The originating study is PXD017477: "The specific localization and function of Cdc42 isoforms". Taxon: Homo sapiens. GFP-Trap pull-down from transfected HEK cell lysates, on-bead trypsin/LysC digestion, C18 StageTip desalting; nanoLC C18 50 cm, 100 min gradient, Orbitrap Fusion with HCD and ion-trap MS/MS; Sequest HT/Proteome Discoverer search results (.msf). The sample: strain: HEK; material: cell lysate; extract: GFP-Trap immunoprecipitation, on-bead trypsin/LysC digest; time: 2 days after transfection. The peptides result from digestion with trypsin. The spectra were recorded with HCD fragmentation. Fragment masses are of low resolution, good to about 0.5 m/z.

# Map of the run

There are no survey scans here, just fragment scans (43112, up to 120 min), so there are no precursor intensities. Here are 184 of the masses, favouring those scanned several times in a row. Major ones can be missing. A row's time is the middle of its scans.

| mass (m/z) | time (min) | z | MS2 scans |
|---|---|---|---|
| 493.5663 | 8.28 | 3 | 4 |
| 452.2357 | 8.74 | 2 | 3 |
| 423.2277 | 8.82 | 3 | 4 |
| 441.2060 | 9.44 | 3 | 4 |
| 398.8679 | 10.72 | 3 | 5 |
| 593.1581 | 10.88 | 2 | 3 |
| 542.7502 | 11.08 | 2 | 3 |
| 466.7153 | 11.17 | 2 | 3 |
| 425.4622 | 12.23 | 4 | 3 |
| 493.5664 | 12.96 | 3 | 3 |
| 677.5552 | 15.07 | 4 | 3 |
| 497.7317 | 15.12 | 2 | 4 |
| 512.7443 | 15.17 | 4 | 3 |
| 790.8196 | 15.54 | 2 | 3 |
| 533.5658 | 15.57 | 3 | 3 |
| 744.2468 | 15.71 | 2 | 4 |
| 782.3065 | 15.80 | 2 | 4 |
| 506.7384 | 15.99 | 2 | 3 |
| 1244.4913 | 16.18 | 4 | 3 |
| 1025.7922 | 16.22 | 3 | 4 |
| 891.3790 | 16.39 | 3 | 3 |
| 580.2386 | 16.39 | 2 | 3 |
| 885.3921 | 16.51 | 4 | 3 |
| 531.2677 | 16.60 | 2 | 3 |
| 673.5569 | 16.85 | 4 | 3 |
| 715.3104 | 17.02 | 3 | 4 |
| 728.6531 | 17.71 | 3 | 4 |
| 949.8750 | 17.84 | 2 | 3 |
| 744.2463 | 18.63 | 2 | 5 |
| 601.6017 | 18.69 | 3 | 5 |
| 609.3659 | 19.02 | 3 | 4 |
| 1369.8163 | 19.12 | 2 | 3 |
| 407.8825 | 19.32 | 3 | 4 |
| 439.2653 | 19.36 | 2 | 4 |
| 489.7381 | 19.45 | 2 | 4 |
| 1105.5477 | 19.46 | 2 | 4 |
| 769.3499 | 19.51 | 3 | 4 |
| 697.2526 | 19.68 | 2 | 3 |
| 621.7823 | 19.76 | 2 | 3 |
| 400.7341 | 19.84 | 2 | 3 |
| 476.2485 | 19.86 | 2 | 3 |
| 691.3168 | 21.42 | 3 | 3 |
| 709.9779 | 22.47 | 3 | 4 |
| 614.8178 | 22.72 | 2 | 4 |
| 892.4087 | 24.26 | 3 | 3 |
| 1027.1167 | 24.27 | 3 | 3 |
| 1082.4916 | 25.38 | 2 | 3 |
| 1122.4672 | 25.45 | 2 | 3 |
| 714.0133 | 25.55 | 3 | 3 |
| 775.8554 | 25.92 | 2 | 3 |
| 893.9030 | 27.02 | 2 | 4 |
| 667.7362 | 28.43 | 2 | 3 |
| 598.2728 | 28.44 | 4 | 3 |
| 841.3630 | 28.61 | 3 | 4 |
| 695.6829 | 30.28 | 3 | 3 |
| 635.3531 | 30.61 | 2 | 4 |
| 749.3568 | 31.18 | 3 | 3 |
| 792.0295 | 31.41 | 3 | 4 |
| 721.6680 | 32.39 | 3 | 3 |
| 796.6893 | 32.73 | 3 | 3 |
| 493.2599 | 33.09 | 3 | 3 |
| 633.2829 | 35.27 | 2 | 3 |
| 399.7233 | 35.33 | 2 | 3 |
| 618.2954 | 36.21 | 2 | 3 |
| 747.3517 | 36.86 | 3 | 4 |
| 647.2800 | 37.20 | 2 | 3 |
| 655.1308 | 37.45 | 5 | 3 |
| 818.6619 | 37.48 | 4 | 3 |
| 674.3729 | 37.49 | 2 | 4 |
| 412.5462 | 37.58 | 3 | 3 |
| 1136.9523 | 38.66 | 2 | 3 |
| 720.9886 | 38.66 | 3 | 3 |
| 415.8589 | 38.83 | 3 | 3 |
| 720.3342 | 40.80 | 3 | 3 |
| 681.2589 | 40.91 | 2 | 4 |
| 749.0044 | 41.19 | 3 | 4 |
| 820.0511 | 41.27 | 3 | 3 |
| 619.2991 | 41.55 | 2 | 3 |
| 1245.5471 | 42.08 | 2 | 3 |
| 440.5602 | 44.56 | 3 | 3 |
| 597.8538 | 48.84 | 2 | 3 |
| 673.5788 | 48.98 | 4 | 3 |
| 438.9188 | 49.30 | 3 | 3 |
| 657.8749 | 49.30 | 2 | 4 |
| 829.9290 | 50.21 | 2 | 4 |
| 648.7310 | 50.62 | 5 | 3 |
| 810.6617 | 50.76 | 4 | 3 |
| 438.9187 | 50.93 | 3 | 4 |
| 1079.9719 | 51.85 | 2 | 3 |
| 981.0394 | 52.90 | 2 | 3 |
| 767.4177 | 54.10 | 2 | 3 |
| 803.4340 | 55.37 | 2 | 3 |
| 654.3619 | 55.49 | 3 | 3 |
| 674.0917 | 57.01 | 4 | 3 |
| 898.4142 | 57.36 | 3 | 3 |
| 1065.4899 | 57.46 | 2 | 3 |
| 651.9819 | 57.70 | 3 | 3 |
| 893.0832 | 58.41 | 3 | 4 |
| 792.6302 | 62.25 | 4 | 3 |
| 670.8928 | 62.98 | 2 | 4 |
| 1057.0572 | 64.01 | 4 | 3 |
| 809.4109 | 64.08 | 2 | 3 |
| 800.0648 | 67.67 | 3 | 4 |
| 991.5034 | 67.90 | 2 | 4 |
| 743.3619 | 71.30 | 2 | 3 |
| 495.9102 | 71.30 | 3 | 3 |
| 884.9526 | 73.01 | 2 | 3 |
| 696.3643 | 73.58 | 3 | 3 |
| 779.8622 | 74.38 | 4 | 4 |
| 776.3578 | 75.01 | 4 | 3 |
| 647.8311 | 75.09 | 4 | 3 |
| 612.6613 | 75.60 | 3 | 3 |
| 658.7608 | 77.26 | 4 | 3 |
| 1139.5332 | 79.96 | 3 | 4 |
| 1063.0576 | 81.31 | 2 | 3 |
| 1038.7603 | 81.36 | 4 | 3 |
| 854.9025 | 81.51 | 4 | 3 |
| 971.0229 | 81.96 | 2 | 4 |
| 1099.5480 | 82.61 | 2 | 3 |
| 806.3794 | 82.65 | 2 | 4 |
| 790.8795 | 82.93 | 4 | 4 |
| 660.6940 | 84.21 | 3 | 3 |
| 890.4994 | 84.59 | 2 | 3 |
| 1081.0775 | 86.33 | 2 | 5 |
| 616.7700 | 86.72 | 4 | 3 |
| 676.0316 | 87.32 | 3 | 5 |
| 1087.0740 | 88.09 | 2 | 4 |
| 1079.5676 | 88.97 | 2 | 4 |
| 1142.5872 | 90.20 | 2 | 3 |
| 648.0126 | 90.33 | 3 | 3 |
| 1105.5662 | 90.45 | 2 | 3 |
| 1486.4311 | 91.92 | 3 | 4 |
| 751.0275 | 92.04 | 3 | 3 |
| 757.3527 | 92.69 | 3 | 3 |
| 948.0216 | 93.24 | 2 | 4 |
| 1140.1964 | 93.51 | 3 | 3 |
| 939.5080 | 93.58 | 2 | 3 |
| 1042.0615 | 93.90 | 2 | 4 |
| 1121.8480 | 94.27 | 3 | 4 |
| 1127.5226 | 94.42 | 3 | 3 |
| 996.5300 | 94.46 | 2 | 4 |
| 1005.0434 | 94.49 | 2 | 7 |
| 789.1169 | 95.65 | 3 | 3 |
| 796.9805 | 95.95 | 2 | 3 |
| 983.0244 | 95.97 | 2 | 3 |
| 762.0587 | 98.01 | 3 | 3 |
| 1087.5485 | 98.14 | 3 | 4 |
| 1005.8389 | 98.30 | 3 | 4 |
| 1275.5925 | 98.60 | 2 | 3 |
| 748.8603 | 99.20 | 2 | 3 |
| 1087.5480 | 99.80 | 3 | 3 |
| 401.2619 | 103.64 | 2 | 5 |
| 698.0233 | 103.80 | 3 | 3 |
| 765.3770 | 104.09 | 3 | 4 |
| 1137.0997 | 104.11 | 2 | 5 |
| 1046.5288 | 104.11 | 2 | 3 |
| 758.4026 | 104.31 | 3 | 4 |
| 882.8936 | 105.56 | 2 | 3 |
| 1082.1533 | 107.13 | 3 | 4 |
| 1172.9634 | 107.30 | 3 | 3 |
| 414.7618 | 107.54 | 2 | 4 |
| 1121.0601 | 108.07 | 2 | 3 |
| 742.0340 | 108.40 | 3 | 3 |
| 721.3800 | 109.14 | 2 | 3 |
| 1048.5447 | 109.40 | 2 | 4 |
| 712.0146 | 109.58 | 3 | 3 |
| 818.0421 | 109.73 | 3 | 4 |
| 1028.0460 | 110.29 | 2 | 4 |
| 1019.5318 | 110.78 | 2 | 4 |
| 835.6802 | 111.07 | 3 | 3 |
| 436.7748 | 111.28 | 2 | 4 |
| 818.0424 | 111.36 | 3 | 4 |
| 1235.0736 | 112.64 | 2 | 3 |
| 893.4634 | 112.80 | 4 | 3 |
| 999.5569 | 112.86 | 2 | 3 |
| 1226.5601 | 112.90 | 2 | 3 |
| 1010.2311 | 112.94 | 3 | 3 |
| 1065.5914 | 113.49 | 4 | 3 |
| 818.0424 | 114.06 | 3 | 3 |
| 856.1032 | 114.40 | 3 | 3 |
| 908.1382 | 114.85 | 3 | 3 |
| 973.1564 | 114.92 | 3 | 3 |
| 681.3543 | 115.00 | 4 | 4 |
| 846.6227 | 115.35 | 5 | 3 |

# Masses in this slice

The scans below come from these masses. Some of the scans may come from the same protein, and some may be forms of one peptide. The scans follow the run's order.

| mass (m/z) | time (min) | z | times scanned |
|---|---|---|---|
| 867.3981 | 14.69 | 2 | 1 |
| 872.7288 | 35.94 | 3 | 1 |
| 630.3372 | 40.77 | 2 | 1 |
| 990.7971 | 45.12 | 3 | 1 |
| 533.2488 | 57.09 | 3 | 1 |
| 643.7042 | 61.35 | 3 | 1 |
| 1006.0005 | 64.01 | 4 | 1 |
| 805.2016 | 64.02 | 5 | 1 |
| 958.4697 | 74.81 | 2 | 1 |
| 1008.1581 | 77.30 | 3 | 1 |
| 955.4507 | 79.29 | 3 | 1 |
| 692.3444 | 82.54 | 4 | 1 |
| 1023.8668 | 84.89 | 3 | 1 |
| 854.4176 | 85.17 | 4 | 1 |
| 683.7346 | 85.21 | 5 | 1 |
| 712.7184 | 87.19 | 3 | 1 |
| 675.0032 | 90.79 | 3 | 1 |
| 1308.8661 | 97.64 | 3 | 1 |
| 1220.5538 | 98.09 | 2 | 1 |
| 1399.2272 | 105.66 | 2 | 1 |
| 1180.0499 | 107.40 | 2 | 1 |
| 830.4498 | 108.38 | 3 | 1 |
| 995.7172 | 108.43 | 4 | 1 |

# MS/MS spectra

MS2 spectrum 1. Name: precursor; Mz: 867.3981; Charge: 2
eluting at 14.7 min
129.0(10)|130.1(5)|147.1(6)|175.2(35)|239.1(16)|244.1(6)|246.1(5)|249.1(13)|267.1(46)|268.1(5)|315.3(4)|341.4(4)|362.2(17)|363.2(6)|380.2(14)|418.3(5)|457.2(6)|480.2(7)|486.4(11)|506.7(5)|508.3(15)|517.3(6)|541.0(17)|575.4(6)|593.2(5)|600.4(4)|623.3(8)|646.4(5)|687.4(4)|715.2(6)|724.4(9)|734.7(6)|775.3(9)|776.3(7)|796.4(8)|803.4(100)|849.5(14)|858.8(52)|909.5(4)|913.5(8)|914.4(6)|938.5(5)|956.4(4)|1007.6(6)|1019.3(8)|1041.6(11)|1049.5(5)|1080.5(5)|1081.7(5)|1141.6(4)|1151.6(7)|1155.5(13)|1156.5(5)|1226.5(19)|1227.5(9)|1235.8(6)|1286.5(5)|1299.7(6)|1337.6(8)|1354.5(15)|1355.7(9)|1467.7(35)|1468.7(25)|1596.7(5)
Best candidate: HELQANCYEEVKDR
Confidence: highly likely
From: Cofilin-1 (CFL1, P23528)
Peak identities: y1 at 175.2; a2 at 239.1; b2-18 at 249.1; b2 at 267.1; b3-18 at 362.2; b3 at 380.2; y3 at 418.3; a4 at 480.2; b4 at 508.3; y4 at 517.3; y5 at 646.4; y6 at 775.3; b7 at 796.4; precursor-18^2 at 858.8; y7 at 938.5; y8 at 1041.6; y9 at 1155.5; y9 13C at 1156.5; y10 at 1226.5; y10 13C at 1227.5; b11-17 at 1299.7; y11-17 at 1337.6; y11 at 1354.5; y11 13C at 1355.7; y12 at 1467.7; y12 13C at 1468.7; y13 at 1596.7

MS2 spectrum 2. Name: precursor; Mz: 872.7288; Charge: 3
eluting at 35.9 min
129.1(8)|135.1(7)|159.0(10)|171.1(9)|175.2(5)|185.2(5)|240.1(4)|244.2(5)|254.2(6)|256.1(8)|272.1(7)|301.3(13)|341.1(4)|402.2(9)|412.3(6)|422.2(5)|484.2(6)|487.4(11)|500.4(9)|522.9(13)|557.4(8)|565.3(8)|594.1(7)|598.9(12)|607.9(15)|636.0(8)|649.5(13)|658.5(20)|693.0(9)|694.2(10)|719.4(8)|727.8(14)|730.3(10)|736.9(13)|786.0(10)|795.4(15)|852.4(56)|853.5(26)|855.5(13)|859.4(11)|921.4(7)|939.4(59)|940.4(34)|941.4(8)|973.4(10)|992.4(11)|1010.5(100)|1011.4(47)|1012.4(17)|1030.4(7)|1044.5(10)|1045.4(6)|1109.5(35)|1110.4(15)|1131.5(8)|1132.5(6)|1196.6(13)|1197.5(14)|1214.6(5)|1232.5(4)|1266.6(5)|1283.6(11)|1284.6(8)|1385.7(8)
Best candidate: NGEKDWENASTTSSVASGTEYTGPK
Confidence: almost certain
From: Calmodulin-regulated spectrin-associated protein 2 (CAMSAP2, Q08AD1)
Peak identities: y1-18 at 129.1; W immonium at 159.0; y2 at 244.2; y3 at 301.3; y4 at 402.2; b4-17 at 412.3; b8^2 at 487.4; b9^2 at 522.9; y5 at 565.3; y12^2 at 598.9; b12-18^2 at 658.5; y14^2 at 693.0; y6 at 694.2; b6 at 730.3; y7 at 795.4; y8 at 852.4; y8 13C at 853.5; b7 at 859.4; y9-18 at 921.4; y9 at 939.4; y9 13C at 940.4; b8 at 973.4; y10-18 at 992.4; y10 at 1010.5; y10 13C at 1011.4; b9 at 1044.5; b9 13C at 1045.4; y11 at 1109.5; y11 13C at 1110.4; b10 at 1131.5; b10 13C at 1132.5; y12 at 1196.6; b11 at 1232.5; y13-17 at 1266.6; y13 at 1283.6; y13 13C at 1284.6

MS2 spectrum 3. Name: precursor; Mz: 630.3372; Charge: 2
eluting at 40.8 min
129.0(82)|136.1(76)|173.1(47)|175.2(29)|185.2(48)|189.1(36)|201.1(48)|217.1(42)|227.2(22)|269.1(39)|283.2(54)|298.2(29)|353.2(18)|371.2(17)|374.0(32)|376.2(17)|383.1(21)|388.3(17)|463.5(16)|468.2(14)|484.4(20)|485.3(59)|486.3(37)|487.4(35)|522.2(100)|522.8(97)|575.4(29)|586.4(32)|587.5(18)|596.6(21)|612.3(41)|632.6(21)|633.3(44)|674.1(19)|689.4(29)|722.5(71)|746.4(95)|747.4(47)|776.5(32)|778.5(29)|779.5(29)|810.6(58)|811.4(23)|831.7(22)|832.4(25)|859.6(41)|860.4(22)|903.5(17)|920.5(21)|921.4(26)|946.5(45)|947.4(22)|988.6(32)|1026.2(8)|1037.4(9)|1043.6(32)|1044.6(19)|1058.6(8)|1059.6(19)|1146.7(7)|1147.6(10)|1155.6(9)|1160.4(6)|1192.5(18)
Best candidate: LCPSLIQESAAK
Confidence: highly likely
From: tRNA-dihydrouridine(47) synthase [NAD(P)(+)]-like (DUS3L, Q96G46)
Peak identities: y1-18 at 129.0; a2 at 189.1; b2 at 217.1; y7^2 at 374.0; y4 at 376.2; b4-18 at 383.1; y6 at 633.3; y7 at 746.4; y7 13C at 747.4; y8 at 859.6; y8 13C at 860.4; y9 at 946.5; y9 13C at 947.4; y10 at 1043.6; y10 13C at 1044.6; y11 at 1146.7

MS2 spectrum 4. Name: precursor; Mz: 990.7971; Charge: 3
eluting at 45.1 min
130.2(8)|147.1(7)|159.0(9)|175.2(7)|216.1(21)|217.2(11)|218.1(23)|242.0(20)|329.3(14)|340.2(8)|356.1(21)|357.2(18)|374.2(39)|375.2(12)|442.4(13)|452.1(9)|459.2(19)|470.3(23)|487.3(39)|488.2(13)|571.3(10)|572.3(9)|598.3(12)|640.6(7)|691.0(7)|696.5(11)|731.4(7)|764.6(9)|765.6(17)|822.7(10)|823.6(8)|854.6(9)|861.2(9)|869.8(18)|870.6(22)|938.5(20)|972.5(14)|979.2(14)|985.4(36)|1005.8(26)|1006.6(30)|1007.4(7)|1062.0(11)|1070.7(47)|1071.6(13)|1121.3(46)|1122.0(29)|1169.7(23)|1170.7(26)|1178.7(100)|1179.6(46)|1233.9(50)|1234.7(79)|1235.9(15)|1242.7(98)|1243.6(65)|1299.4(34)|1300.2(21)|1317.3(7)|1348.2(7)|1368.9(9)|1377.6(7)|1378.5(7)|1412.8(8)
Best candidate: ASTNIQDTEGNTPLHLACDEERVEEAK
Confidence: highly likely
From: 26S proteasome non-ATPase regulatory subunit 10 (PSMD10, O75832)
Peak identities: y1-17 at 130.2; y1 at 147.1; b2 at 159.0; y2 at 218.1; b3-18 at 242.0; b4-18 at 356.1; b4 at 374.2; b4 13C at 375.2; y4-17 or a5 at 459.2; b5-17 at 470.3; b5 at 487.3; b5 13C at 488.2; b6-17 at 598.3; y12^2 at 696.5; y6 at 731.4; y25^3 at 938.5; y8-17 at 972.5; y18^2 at 1005.8; y19^2 at 1070.7; y20^2 at 1121.3; y21-18^2 at 1169.7; y21^2 at 1178.7; y22^2 at 1242.7; y23^2 at 1299.4; b25^2 at 1377.6; b26^2 at 1412.8

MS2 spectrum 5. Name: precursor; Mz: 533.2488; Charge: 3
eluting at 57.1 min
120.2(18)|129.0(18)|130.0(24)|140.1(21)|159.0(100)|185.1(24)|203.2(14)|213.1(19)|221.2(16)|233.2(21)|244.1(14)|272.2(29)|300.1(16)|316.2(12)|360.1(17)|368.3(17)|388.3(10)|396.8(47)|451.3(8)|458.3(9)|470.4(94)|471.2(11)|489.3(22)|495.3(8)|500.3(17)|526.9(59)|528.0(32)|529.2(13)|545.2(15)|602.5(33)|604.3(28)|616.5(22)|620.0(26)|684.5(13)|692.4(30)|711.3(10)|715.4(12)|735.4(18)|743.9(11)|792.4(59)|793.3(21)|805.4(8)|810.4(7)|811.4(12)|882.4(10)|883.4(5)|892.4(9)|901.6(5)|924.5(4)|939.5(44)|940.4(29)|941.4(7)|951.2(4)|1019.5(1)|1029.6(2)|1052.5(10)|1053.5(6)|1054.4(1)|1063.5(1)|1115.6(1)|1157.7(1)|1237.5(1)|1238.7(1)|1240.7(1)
Best candidate: ETEWLFGMDEGRK
Confidence: almost certain
From: eEF1A lysine and N-terminal methyltransferase (METTL13, Q8N6R0)
Peak identities: F immonium at 120.2; y1-18 at 129.0; y1-17 at 130.0; W immonium at 159.0; a2 at 203.2; b2-18 at 213.1; b3 at 360.1; y6^2 at 368.3; y7^2 at 396.8; y8^2 at 470.4; y4 at 489.3; y9^2 at 526.9; y5 at 604.3; y10^2 or b10^2 at 620.0; y11^2 at 684.5; y6 at 735.4; y7 at 792.4; y7 13C at 793.3; y8 at 939.5; y8 13C at 940.4; y9 at 1052.5; y9 13C at 1053.5

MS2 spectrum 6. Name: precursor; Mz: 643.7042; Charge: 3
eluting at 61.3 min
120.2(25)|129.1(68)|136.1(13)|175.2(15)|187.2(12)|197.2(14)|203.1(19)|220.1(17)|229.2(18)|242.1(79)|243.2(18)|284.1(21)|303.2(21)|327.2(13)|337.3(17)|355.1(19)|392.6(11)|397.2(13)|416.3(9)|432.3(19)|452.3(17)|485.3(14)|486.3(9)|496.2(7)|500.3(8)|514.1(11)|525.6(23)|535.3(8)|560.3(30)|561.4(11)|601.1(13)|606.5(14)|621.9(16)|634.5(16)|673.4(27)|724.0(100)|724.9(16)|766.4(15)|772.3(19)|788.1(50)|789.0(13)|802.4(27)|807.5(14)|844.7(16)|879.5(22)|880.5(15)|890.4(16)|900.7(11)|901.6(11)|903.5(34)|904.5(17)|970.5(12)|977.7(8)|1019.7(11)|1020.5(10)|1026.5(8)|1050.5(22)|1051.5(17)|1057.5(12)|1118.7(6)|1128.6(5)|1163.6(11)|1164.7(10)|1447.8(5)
Best candidate: GALLKPWLFTEIKEQR
Confidence: almost certain
From: tRNA-dihydrouridine(47) synthase [NAD(P)(+)]-like (DUS3L, Q96G46)
Peak identities: F immonium at 120.2; b2 at 129.1; y1 at 175.2; b3 at 242.1; y2 at 303.2; a4 at 327.2; y5^2 or b4-18 at 337.3; b4 at 355.1; y3 at 432.3; y7^2 at 452.3; b9^2 at 514.1; y8^2 or y12^3 at 525.6; y4 at 560.3; y4 13C at 561.4; y14^3 at 601.1; y5 at 673.4; y11^2 at 724.0; b7 at 766.4; y12^2 at 788.1; y6 at 802.4; y13^2 at 844.7; b8 at 879.5; b8 13C at 880.5; y7 at 903.5; y7 13C at 904.5; b9 at 1026.5; y8 at 1050.5; y8 13C at 1051.5; y9 at 1163.6; y9 13C at 1164.7

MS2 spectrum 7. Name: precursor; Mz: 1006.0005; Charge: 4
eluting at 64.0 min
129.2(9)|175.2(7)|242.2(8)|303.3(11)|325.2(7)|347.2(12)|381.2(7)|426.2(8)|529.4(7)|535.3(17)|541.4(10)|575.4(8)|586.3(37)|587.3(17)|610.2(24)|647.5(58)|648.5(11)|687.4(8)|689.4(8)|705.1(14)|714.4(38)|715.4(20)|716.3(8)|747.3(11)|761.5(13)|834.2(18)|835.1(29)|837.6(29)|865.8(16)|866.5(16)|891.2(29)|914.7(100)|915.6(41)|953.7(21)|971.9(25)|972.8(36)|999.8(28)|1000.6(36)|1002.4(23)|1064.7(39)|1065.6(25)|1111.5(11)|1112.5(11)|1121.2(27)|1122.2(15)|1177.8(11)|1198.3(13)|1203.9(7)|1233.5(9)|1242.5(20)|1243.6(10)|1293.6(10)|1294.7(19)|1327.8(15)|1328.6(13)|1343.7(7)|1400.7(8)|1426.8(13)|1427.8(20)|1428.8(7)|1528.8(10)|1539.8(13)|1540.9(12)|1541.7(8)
Best candidate: SEGTFGIHVAENPSIQLLEGNPGPPADPDGGPRPQADRK
Confidence: highly likely
From: Mitochondrial antiviral-signaling protein (MAVS, Q7Z434)
Peak identities: y1-18 at 129.2; y2 at 303.3; y10^2 at 541.4; y12^2 at 647.5; y6 at 714.4; y6 13C at 715.4; y16^2 at 837.6; b17^2 at 891.2; y18^2 at 914.7; y19^2 at 971.9; y21^2 at 1064.7; y22^2 at 1121.2; y23^2 at 1177.8; b12 at 1242.5; b12 13C at 1243.6; y12 at 1293.6; b14 at 1426.8; b15 at 1539.8; b15 13C at 1540.9

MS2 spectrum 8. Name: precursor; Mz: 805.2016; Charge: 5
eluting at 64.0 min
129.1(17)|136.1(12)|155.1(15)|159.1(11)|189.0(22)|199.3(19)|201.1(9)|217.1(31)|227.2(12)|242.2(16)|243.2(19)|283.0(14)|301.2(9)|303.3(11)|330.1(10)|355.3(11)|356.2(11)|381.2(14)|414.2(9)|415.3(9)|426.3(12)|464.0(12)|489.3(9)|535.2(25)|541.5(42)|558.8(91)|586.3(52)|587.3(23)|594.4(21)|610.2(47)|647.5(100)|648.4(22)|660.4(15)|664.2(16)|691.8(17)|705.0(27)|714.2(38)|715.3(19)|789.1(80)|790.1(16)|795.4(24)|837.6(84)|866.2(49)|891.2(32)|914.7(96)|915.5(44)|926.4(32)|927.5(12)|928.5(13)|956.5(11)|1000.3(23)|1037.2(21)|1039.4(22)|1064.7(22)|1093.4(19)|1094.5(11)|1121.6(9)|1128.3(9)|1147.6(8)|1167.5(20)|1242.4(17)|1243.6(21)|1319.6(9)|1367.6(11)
Best candidate: SEGTFGIHVAENPSIQLLEGNPGPPADPDGGPRPQADRK isolated at M+1
Confidence: about even
Runners-up: SEGTFGIHVAENPSIQLLEGN(+0.98)PGPPADPDGGPRPQADRK (less likely); SEGTFGIHVAEN(+0.98)PSIQLLEGNPGPPADPDGGPRPQADRK (less likely)
From: Mitochondrial antiviral-signaling protein (MAVS, Q7Z434), if the peptide is right
Peak identities for the first candidate: y1-18 at 129.1; a2 at 189.0; b2 at 217.1; y2 at 303.3; b8^2 at 415.3; y4 at 489.3; y10^2 at 541.5; y12^2 at 647.5; y13^2 or b14-18^2 at 705.0; y6 at 714.2; y6 13C at 715.3; y15^2 at 789.1; y16^2 at 837.6; y17^2 or y25^3 at 866.2; b17^2 at 891.2; y18^2 at 914.7; b9 at 928.5; y20^2 at 1000.3; y21^2 at 1064.7; y34^3 at 1167.5; b12 at 1242.4

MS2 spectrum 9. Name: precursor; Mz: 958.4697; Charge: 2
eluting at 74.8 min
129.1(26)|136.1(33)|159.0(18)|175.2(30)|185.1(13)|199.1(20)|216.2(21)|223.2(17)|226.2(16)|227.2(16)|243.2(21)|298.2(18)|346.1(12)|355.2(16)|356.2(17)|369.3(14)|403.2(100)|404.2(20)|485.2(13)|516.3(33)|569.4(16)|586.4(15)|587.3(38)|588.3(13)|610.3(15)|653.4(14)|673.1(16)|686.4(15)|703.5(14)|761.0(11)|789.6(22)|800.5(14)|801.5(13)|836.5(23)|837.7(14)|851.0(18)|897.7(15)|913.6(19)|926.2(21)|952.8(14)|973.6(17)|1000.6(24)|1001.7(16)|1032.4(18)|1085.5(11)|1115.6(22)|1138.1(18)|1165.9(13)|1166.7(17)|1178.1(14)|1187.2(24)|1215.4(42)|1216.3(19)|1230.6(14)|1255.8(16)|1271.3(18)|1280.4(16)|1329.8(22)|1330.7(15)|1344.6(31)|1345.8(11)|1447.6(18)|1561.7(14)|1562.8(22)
Best candidate: LLQNCNDDSLNVALPMR
Confidence: highly likely
From: Ubiquitin-protein ligase E3C (UBE3C, Q15386)
Peak identities: y1 at 175.2; a2 at 199.1; b3 at 355.2; y3 at 403.2; y3 13C at 404.2; y4 at 516.3; y5-18 at 569.4; y5 at 587.3; y5 13C at 588.3; y12^2 at 673.1; y6 at 686.4; y7 at 800.5; y15-18^2 at 836.5; y8 at 913.6; y9 at 1000.6; y9 13C at 1001.7; y10 at 1115.6; y11 at 1230.6; y12 at 1344.6; y12 13C at 1345.8; y13 at 1447.6; y14 at 1561.7

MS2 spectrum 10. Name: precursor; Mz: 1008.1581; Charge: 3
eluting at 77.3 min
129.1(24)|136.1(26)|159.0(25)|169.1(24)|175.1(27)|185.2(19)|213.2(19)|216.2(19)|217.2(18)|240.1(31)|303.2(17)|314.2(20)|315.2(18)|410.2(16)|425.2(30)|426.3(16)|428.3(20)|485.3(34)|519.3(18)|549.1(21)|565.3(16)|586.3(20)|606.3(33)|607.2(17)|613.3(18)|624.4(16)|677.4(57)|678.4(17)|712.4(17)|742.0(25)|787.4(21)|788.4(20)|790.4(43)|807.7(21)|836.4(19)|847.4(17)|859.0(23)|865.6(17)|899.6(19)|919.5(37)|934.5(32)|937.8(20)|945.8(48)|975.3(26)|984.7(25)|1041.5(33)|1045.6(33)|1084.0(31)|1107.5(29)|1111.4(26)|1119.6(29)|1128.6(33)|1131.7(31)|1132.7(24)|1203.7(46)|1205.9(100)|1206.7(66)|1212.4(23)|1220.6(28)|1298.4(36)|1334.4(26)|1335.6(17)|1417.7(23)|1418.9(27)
Best candidate: STPAAGQPPHLTSAQDQDTISELASCLQR
Confidence: highly likely
From: DNA replication factor Cdt1 (CDT1, Q9H211)
Peak identities: y1 at 175.1; y2 at 303.2; b5-18 at 410.2; b5 at 428.3; b6 at 485.3; y4 at 519.3; y5 at 606.3; y5 13C at 607.2; b7 at 613.3; y6 at 677.4; y6 13C at 678.4; y7 at 790.4; y8 at 919.5; y27^3 at 945.8; y10 at 1119.6; y22^2 at 1205.9; y11 at 1220.6; y24^2 at 1298.4; y12 at 1335.6; y27^2 at 1417.7

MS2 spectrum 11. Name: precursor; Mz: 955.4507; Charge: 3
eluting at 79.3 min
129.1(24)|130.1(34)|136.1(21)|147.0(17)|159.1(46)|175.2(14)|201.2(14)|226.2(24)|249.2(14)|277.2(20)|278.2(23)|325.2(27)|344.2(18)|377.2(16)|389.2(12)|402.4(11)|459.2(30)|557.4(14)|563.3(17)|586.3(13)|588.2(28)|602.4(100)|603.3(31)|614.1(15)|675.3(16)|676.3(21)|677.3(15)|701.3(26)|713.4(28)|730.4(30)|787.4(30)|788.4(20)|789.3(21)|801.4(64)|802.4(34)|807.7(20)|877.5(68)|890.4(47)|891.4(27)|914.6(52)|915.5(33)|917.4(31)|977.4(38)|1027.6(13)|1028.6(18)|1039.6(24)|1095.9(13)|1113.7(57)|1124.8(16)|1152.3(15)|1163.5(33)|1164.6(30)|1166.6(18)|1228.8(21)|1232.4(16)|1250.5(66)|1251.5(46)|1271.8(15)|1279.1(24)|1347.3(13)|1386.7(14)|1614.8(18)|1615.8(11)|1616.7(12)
Best candidate: RFNGSDGGVSWSPMDDELLAQPQVMK
Confidence: almost certain
From: SEC14 domain and spectrin repeat-containing protein 1 (SESTD1, Q86VW0)
Peak identities: y1-18 or a1 at 129.1; y1-17 at 130.1; y1 at 147.0; W immonium at 159.1; y2 at 278.2; y3 at 377.2; y5 at 602.4; y5 13C at 603.3; y6-17 at 713.4; y6 at 730.4; y7 at 801.4; y7 13C at 802.4; b9 at 890.4; b9 13C at 891.4; y8 at 914.6; y8 13C at 915.5; b10 at 977.4; y9 at 1027.6; y18-18^2 at 1028.6; y21^2 at 1152.3; b11 at 1163.5; b11 13C at 1164.6; b12 at 1250.5; b12 13C at 1251.5; y11 at 1271.8; y12 at 1386.7; y14 at 1614.8; y14 13C at 1615.8

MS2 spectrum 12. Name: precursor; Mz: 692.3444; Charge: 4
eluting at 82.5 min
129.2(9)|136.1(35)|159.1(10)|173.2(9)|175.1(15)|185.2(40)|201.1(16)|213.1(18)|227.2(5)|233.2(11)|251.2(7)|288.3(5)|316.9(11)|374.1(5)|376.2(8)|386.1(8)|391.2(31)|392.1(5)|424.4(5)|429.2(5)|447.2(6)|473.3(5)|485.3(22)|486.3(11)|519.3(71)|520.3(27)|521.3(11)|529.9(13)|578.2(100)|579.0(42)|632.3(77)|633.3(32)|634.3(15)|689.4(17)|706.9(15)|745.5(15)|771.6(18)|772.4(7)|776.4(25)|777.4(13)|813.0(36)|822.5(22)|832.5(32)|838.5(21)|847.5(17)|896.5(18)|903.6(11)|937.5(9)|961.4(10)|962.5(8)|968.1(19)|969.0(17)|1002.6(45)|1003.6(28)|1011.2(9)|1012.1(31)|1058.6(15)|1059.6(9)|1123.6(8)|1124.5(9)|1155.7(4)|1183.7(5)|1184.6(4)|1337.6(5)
Best candidate: VLSFTHPTSFHSAETYESLLQCLR
Confidence: highly likely
From: Sister chromatid cohesion protein PDS5 homolog A (PDS5A, Q29RF7)
Peak identities: Y immonium at 136.1; y1 at 175.1; a2 at 185.2; b2 at 213.1; y2 at 288.3; y5^2 at 316.9; y3 at 391.2; y3 13C at 392.1; b4-18 at 429.2; b4 at 447.2; y4 at 519.3; y4 13C at 520.3; y5 at 632.3; y5 13C at 633.3; b13^2 at 706.9; y6 at 745.5; b14^2 at 771.6; b15-18^2 at 813.0; y7 at 832.5; b16^2 at 903.6; y8 at 961.4; y8 13C at 962.5; b17^2 at 968.1; b18-18^2 at 1002.6; y9 at 1124.5; y11-17 at 1337.6

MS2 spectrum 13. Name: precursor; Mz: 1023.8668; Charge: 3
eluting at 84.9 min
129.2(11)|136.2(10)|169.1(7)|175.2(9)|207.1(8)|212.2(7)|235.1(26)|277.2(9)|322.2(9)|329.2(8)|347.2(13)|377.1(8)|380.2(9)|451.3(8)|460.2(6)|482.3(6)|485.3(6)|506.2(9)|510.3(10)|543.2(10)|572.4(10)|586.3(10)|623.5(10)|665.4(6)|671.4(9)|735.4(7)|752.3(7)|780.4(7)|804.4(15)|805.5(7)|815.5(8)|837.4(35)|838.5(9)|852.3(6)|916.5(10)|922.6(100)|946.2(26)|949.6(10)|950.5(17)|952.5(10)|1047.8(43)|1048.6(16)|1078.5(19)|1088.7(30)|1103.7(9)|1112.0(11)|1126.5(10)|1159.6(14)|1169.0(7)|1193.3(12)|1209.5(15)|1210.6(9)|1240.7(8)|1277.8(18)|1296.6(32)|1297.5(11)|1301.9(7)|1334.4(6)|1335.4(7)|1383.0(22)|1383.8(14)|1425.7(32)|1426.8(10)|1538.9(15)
Best candidate: AYAPGGPAYQPVVEAFGTDILHKDGIINR
Confidence: highly likely
From: Bifunctional coenzyme A synthase (COASY, Q13057)
Peak identities: Y immonium at 136.2; y1 at 175.2; a2 at 207.1; b2 at 235.1; b5 at 460.2; y5 at 572.4; a7 at 586.3; y7 at 815.5; y26^3 at 922.6; y27^3 or b19^2 at 946.2; y17^2 at 949.6; y8 at 952.5; y19^2 at 1047.8; y9-17 at 1048.6; y20^2 at 1112.0; y21^2 at 1193.3; b24-18^2 at 1240.7; y24-18^2 at 1296.6; y25^2 at 1334.4; y26^2 at 1383.0

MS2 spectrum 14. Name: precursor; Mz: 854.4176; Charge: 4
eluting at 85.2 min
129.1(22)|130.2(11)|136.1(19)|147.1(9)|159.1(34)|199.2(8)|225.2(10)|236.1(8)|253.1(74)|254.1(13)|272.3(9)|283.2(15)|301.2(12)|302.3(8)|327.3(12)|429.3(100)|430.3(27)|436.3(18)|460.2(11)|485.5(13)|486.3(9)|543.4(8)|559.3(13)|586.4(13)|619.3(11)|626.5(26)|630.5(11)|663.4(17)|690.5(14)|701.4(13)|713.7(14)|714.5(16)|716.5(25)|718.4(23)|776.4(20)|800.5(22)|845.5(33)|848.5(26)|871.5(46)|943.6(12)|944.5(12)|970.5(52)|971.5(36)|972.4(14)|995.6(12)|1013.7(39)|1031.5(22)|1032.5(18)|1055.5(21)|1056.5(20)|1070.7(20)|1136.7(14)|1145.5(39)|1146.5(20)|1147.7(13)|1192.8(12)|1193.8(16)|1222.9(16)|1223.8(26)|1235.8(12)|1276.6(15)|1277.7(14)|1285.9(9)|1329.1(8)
Best candidate: DHPFGFVAVPTKNPDGTMNLMNWECAIPGKK
Confidence: highly likely
From: SUMO-conjugating enzyme UBC9 (UBE2I, P63279)
Peak identities: y1-18 at 129.1; y1 at 147.1; W immonium at 159.1; a2 at 225.2; b2 at 253.1; y4 at 429.3; y4 13C at 430.3; b8^2 at 436.3; b6 at 701.4; y7 at 716.5; b7 at 800.5; y8 at 845.5; b8 at 871.5; b9 at 970.5; b9 13C at 971.5; b19^2 at 1013.7; y9 at 1031.5; y9 13C at 1032.5; y10 at 1145.5; y10 13C at 1146.5; b22^2 at 1192.8; y11 at 1276.6; y11 13C at 1277.7; b23^2 at 1285.9

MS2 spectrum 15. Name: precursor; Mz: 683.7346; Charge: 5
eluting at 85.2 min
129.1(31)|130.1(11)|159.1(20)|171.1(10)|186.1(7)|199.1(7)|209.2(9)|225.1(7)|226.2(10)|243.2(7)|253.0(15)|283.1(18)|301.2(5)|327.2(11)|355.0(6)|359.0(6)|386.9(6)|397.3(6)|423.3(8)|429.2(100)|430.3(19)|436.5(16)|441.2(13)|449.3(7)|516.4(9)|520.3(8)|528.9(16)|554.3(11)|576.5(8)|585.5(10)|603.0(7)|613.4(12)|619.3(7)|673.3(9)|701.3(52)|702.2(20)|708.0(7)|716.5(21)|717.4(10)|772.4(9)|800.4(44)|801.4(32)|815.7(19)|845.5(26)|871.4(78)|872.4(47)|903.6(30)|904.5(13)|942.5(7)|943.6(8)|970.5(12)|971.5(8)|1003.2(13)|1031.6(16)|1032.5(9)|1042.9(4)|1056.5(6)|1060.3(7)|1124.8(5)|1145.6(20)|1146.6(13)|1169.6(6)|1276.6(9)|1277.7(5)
Same neutral mass as scan 14, in a different charge state and at about the same time. Shared peaks include scan 14's b8^2, b9, y4, y7, y8, y9, y10 and y11.
Best candidate: DHPFGFVAVPTKNPDGTMNLMNWECAIPGKK
Confidence: highly likely
From: SUMO-conjugating enzyme UBC9 (UBE2I, P63279)
Peak identities: y1-18 at 129.1; W immonium at 159.1; a2 at 225.1; b2 at 253.0; y7^2 at 359.0; y8^2 at 423.3; y4 at 429.2; y4 13C at 430.3; b8^2 at 436.5; y9^2 at 516.4; b5 at 554.3; y6 at 613.4; a6 at 673.3; b6 at 701.3; b6 13C at 702.2; y7 at 716.5; y7 13C at 717.4; b7 at 800.4; y22^3 at 815.7; y8 at 845.5; b8 at 871.4; b8 13C at 872.4; a9 at 942.5; b9 at 970.5; b9 13C at 971.5; y18^2 at 1003.2; y9 at 1031.6; y9 13C at 1032.5; y19^2 at 1060.3; y10 at 1145.6; y10 13C at 1146.6; y11 at 1276.6; y11 13C at 1277.7

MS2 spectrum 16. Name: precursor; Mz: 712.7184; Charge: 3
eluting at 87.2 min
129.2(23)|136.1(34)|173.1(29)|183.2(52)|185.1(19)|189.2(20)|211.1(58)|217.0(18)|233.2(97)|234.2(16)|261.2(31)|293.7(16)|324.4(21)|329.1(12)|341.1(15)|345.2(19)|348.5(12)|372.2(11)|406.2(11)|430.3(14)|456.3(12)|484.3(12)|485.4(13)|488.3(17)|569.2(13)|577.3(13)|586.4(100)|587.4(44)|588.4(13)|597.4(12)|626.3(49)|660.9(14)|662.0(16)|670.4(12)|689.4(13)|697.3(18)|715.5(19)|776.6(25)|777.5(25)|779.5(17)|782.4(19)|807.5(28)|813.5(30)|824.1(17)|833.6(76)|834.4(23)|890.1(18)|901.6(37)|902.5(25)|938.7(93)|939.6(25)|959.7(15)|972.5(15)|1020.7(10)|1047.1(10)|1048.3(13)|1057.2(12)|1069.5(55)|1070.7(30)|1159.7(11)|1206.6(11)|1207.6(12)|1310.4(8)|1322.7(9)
Best candidate: FLPLLMTNHPAPNLFGTPR
Confidence: almost certain
From: DNA polymerase epsilon subunit 2 (POLE2, P56282)
Peak identities: a2 at 233.2; b2 at 261.2; y4 at 430.3; y5 at 577.3; y17^3 at 626.3; y12^2 at 660.9; b6-18 at 697.3; b6 at 715.5; y15^2 at 833.6; y16^2 at 890.1; y8 at 901.6; y8 13C at 902.5; y17^2 at 938.7; y9 at 972.5; y10 at 1069.5; y10 13C at 1070.7; y11 at 1206.6

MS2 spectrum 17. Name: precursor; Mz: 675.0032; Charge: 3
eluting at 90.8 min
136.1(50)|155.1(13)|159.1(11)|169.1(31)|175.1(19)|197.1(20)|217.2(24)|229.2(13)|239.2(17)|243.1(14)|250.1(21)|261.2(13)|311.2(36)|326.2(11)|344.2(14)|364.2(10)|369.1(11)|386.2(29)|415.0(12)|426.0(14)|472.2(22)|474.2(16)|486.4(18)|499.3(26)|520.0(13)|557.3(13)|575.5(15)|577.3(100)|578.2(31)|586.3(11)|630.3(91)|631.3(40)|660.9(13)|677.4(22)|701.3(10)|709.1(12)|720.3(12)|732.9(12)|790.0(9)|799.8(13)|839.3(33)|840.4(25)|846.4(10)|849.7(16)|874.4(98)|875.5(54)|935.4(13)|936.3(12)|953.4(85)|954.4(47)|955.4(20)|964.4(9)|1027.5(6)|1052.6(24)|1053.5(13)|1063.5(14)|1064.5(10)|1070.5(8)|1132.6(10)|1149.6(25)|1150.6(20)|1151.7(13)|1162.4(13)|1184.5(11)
Best candidate: THFLMPFPVNYVGECIR
Confidence: highly likely
From: Presequence protease, mitochondrial (PITRM1, Q5JRX3)
Peak identities: Y immonium at 136.1; y1 at 175.1; b2 at 239.2; b4^2 at 250.1; b6^2 at 364.2; b3 at 386.2; b8^2 at 486.4; b4 at 499.3; y10^2 at 575.5; y5 at 577.3; y5 13C at 578.2; b5 at 630.3; b5 13C at 631.3; y7 at 839.3; a7 at 846.4; b7 at 874.4; b7 13C at 875.5; y8-18 at 935.4; y8 at 953.4; y8 13C at 954.4; y9 at 1052.6; y9 13C at 1053.5; b9 at 1070.5; y10 at 1149.6; y10 13C at 1150.6; b10 at 1184.5

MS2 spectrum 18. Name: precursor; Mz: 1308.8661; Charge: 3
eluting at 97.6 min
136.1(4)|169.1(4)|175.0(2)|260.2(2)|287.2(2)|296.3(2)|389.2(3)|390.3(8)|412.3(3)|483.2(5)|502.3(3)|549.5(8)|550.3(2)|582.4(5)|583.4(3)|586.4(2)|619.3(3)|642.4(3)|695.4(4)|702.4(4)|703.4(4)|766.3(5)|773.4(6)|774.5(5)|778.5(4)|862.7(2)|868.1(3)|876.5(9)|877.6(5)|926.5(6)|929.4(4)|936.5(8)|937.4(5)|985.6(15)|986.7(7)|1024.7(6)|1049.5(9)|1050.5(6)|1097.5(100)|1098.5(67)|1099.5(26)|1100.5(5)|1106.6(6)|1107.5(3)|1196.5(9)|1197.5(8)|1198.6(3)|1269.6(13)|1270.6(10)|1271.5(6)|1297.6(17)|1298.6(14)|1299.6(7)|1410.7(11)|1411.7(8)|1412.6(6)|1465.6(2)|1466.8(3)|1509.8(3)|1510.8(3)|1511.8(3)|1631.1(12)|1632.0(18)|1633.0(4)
Best candidate: DGQQKQM[+15.9949]PMCD[-18.0106]NHDDGETAAIILCNVCGNLCTDCDR
Confidence: less likely
Runners-up: DGQQKQM[+15.9949]PMCDNHD[-18.0106]DGETAAIILCNVCGNLCTDCDR (less likely); DGQQKQM[+15.9949]PMCDNHDD[-18.0106]GETAAIILCNVCGNLCTDCDR (less likely); DGQQKQM[+15.9949]PMCDNHDDGET[-18.0106]AAIILCNVCGNLCTDCDR (less likely)
These differ only in where the modification sits.
From: E3 ubiquitin-protein ligase MYCBP2 (MYCBP2, O75592), if the peptide is right
Peak identities for the first candidate: y1 at 175.0; b10^2 at 582.4; b8 at 929.4

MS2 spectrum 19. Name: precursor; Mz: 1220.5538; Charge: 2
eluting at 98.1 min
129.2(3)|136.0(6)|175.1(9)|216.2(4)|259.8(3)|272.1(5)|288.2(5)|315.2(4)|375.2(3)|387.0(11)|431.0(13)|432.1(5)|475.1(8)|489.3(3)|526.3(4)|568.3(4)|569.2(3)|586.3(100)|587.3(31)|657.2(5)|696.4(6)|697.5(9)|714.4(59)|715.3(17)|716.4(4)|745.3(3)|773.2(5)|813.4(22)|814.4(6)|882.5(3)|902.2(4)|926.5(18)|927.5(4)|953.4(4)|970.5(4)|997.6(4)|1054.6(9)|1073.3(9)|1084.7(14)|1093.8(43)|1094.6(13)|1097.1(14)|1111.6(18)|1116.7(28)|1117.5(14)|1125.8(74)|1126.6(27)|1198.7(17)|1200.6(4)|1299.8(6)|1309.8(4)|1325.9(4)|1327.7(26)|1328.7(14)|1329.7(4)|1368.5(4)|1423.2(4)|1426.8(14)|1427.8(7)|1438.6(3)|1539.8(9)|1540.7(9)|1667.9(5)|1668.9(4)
Best candidate: no peptide assigned

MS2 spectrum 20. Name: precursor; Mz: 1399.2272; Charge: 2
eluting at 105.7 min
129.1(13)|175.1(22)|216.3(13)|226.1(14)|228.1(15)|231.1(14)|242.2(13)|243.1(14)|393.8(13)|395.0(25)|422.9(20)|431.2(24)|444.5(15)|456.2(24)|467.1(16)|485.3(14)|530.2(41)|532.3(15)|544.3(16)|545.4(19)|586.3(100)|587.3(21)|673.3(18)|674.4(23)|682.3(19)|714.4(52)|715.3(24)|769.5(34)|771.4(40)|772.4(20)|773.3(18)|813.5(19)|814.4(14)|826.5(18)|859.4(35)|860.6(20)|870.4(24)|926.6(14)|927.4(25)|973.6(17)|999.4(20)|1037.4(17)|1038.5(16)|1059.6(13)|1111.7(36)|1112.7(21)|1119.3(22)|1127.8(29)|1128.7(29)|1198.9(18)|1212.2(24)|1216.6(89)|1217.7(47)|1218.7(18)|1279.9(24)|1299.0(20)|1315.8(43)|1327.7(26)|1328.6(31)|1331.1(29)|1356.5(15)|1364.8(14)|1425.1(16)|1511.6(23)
Best candidate: VMELAPAGMPTQQQVPFLSVGGDIGVR
Confidence: highly likely
From: eEF1A lysine and N-terminal methyltransferase (METTL13, Q8N6R0)
Peak identities: y1 at 175.1; b2 at 231.1; y4 at 444.5; b5 at 544.3; y7 at 673.3; b8 at 769.5; y9 at 859.4; y9 13C at 860.6; y22^2 at 1127.8; y12 at 1216.6; y12 13C at 1217.7; y13 at 1315.8

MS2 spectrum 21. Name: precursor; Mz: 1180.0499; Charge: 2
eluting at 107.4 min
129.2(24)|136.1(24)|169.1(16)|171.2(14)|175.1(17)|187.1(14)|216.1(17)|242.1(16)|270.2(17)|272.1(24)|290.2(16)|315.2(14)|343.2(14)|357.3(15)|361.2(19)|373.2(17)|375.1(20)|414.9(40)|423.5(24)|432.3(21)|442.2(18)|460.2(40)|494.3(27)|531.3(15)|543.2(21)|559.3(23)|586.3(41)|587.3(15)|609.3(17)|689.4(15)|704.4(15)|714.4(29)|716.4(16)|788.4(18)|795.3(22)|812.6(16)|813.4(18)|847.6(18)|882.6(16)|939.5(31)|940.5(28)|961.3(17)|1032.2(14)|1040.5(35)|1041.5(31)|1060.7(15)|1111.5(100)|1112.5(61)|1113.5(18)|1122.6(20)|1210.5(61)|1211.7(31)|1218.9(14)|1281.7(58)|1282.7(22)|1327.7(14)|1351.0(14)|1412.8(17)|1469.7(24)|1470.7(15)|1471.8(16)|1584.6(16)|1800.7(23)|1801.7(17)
Best candidate: VSCLGVTDDGMAVATGSWDSFLK
Confidence: highly likely
From: Guanine nucleotide-binding protein G(I)/G(S)/G(T) subunit beta-2 (GNB2, P62879) (or a close relative)
Peak identities: b2-18 at 169.1; b2 at 187.1; y2-18 at 242.1; b3-18 at 272.1; b3 at 290.2; a4 at 375.1; b5-18 at 442.2; b5 at 460.2; y4 at 494.3; a6 at 531.3; b6 at 559.3; y5 at 609.3; y6 at 795.3; y7 at 882.6; y8 at 939.5; y9 at 1040.5; y10 at 1111.5; y10 13C at 1112.5; y11 at 1210.5; y11 13C at 1211.7; y12 at 1281.7; y12 13C at 1282.7; y13 at 1412.8; y14 at 1469.7; y14 13C at 1470.7; y15 at 1584.6; y17 at 1800.7; y17 13C at 1801.7

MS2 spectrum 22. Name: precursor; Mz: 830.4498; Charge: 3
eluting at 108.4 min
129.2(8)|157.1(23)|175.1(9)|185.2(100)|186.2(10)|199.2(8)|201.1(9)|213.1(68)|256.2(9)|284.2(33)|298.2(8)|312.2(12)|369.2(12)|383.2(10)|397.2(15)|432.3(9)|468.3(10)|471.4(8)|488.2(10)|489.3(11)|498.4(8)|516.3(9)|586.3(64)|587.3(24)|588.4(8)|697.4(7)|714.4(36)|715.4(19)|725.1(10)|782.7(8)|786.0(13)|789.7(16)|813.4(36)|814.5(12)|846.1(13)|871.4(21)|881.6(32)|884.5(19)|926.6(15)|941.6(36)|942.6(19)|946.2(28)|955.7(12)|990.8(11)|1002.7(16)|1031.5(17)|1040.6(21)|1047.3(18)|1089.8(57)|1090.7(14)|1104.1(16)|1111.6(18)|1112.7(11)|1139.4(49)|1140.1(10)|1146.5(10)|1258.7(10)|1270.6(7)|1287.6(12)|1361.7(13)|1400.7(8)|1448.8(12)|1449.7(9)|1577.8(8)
Best candidate: LVVSSLEALESCFAVGPIIEKER
Confidence: highly likely
From: E3 ubiquitin-protein ligase UBR4 (UBR4, Q5T4S7)
Peak identities: y1-18 at 157.1; y1 at 175.1; a2 at 185.2; b2 at 213.1; a3 at 284.2; b3 at 312.2; y3 at 432.3; b5-18 at 468.3; y8^2 at 471.4; y19^3 at 697.4; y14^2 at 789.7; y15^2 at 846.1; y16^2 at 881.6; y7 at 884.5; y8 at 941.6; y8 13C at 942.6; y17^2 at 946.2; y18^2 at 1002.7; y9 at 1040.6; y20^2 at 1089.8; y10 at 1111.6; y10 13C at 1112.7; y21^2 at 1139.4; y11 at 1258.7; y12 at 1361.7; y13 at 1448.8; y14 at 1577.8

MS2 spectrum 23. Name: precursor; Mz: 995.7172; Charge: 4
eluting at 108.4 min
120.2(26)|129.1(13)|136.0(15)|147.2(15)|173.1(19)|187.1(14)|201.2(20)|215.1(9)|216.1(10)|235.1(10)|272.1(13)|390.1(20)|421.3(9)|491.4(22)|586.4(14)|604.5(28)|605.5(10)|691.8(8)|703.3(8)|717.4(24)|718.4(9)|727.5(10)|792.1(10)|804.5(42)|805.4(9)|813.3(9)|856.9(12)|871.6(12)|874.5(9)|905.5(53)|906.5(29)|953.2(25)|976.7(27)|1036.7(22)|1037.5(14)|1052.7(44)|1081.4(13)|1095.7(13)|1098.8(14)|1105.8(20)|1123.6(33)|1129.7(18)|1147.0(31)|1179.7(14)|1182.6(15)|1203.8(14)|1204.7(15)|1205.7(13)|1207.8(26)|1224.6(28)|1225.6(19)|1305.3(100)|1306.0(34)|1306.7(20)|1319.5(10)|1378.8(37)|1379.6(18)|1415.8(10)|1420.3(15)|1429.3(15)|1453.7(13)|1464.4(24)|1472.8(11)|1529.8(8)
Best candidate: SLALDIDRDAEDQNRYLDGMDSDFTSMTSLLTGSVK
Confidence: almost certain
From: BET1-like protein (BET1L, Q9NYM9)
Peak identities: F immonium at 120.2; y1-18 at 129.1; Y immonium at 136.0; y1 at 147.2; a2 at 173.1; b2 at 201.2; b3 at 272.1; y4 at 390.1; y5 at 491.4; y6-18 at 586.4; y6 at 604.5; y6 13C at 605.5; y7 at 717.4; y7 13C at 718.4; y8 at 804.5; y8 13C at 805.4; b15^2 at 856.9; y9 at 905.5; y9 13C at 906.5; b25^3 at 953.2; y10 at 1036.7; y10 13C at 1037.5; b18^2 at 1052.7; b19^2 at 1081.4; y11 at 1123.6; b20^2 at 1147.0; b11-17 at 1182.6; y12 at 1224.6; y12 13C at 1225.6; b23^2 at 1305.3; b24^2 at 1378.8; b25-18^2 at 1420.3; b25^2 at 1429.3; b26^2 at 1472.8

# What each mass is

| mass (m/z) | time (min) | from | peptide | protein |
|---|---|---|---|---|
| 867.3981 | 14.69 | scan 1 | HELQANCYEEVKDR | CFL1 |
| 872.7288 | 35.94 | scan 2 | NGEKDWENASTTSSVASGTEYTGPK | CAMSAP2 |
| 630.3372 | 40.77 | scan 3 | LCPSLIQESAAK | DUS3L |
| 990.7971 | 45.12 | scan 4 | ASTNIQDTEGNTPLHLACDEERVEEAK | PSMD10 |
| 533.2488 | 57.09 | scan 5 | ETEWLFGMDEGRK | METTL13 |
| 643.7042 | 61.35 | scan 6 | GALLKPWLFTEIKEQR | DUS3L |
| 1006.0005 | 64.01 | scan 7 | SEGTFGIHVAENPSIQLLEGNPGPPADPDGGPRPQADRK | MAVS |
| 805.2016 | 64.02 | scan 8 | SEGTFGIHVAENPSIQLLEGNPGPPADPDGGPRPQADRK isolated at M+1 (only a guess) | MAVS, if the peptide is right |
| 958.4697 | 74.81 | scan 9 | LLQNCNDDSLNVALPMR | UBE3C |
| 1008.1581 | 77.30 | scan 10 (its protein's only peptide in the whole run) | STPAAGQPPHLTSAQDQDTISELASCLQR | CDT1 (rests on one peptide) |
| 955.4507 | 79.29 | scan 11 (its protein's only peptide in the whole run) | RFNGSDGGVSWSPMDDELLAQPQVMK | SESTD1 (rests on one peptide) |
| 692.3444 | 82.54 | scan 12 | VLSFTHPTSFHSAETYESLLQCLR | PDS5A |
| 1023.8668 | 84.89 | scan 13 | AYAPGGPAYQPVVEAFGTDILHKDGIINR | COASY |
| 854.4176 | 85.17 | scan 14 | DHPFGFVAVPTKNPDGTMNLMNWECAIPGKK | UBE2I |
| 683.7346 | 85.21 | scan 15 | DHPFGFVAVPTKNPDGTMNLMNWECAIPGKK | UBE2I |
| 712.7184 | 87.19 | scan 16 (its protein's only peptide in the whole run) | FLPLLMTNHPAPNLFGTPR | POLE2 (rests on one peptide) |
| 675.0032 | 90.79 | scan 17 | THFLMPFPVNYVGECIR | PITRM1 |
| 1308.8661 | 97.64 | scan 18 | DGQQKQM[+15.9949]PMCD[-18.0106]NHDDGETAAIILCNVCGNLCTDCDR (only a guess) | MYCBP2, if the peptide is right |
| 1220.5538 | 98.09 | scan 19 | unknown | - |
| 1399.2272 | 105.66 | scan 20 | VMELAPAGMPTQQQVPFLSVGGDIGVR | METTL13 |
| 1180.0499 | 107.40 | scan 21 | VSCLGVTDDGMAVATGSWDSFLK | GNB2 (or a close relative) |
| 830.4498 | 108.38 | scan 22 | LVVSSLEALESCFAVGPIIEKER | UBR4 |
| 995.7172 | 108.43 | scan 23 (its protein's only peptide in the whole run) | SLALDIDRDAEDQNRYLDGMDSDFTSMTSLLTGSVK | BET1L (rests on one peptide) |

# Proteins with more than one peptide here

- Scans 3 and 6: 2 peptides of tRNA-dihydrouridine(47) synthase [NAD(P)(+)]-like (DUS3L, Q96G46). These scans cover residues 123-134 and 522-537 of its 650 residues.
- Scans 5 and 20: 2 peptides of eEF1A lysine and N-terminal methyltransferase (METTL13, Q8N6R0). These scans cover residues 310-322 and 358-384 of its 699 residues.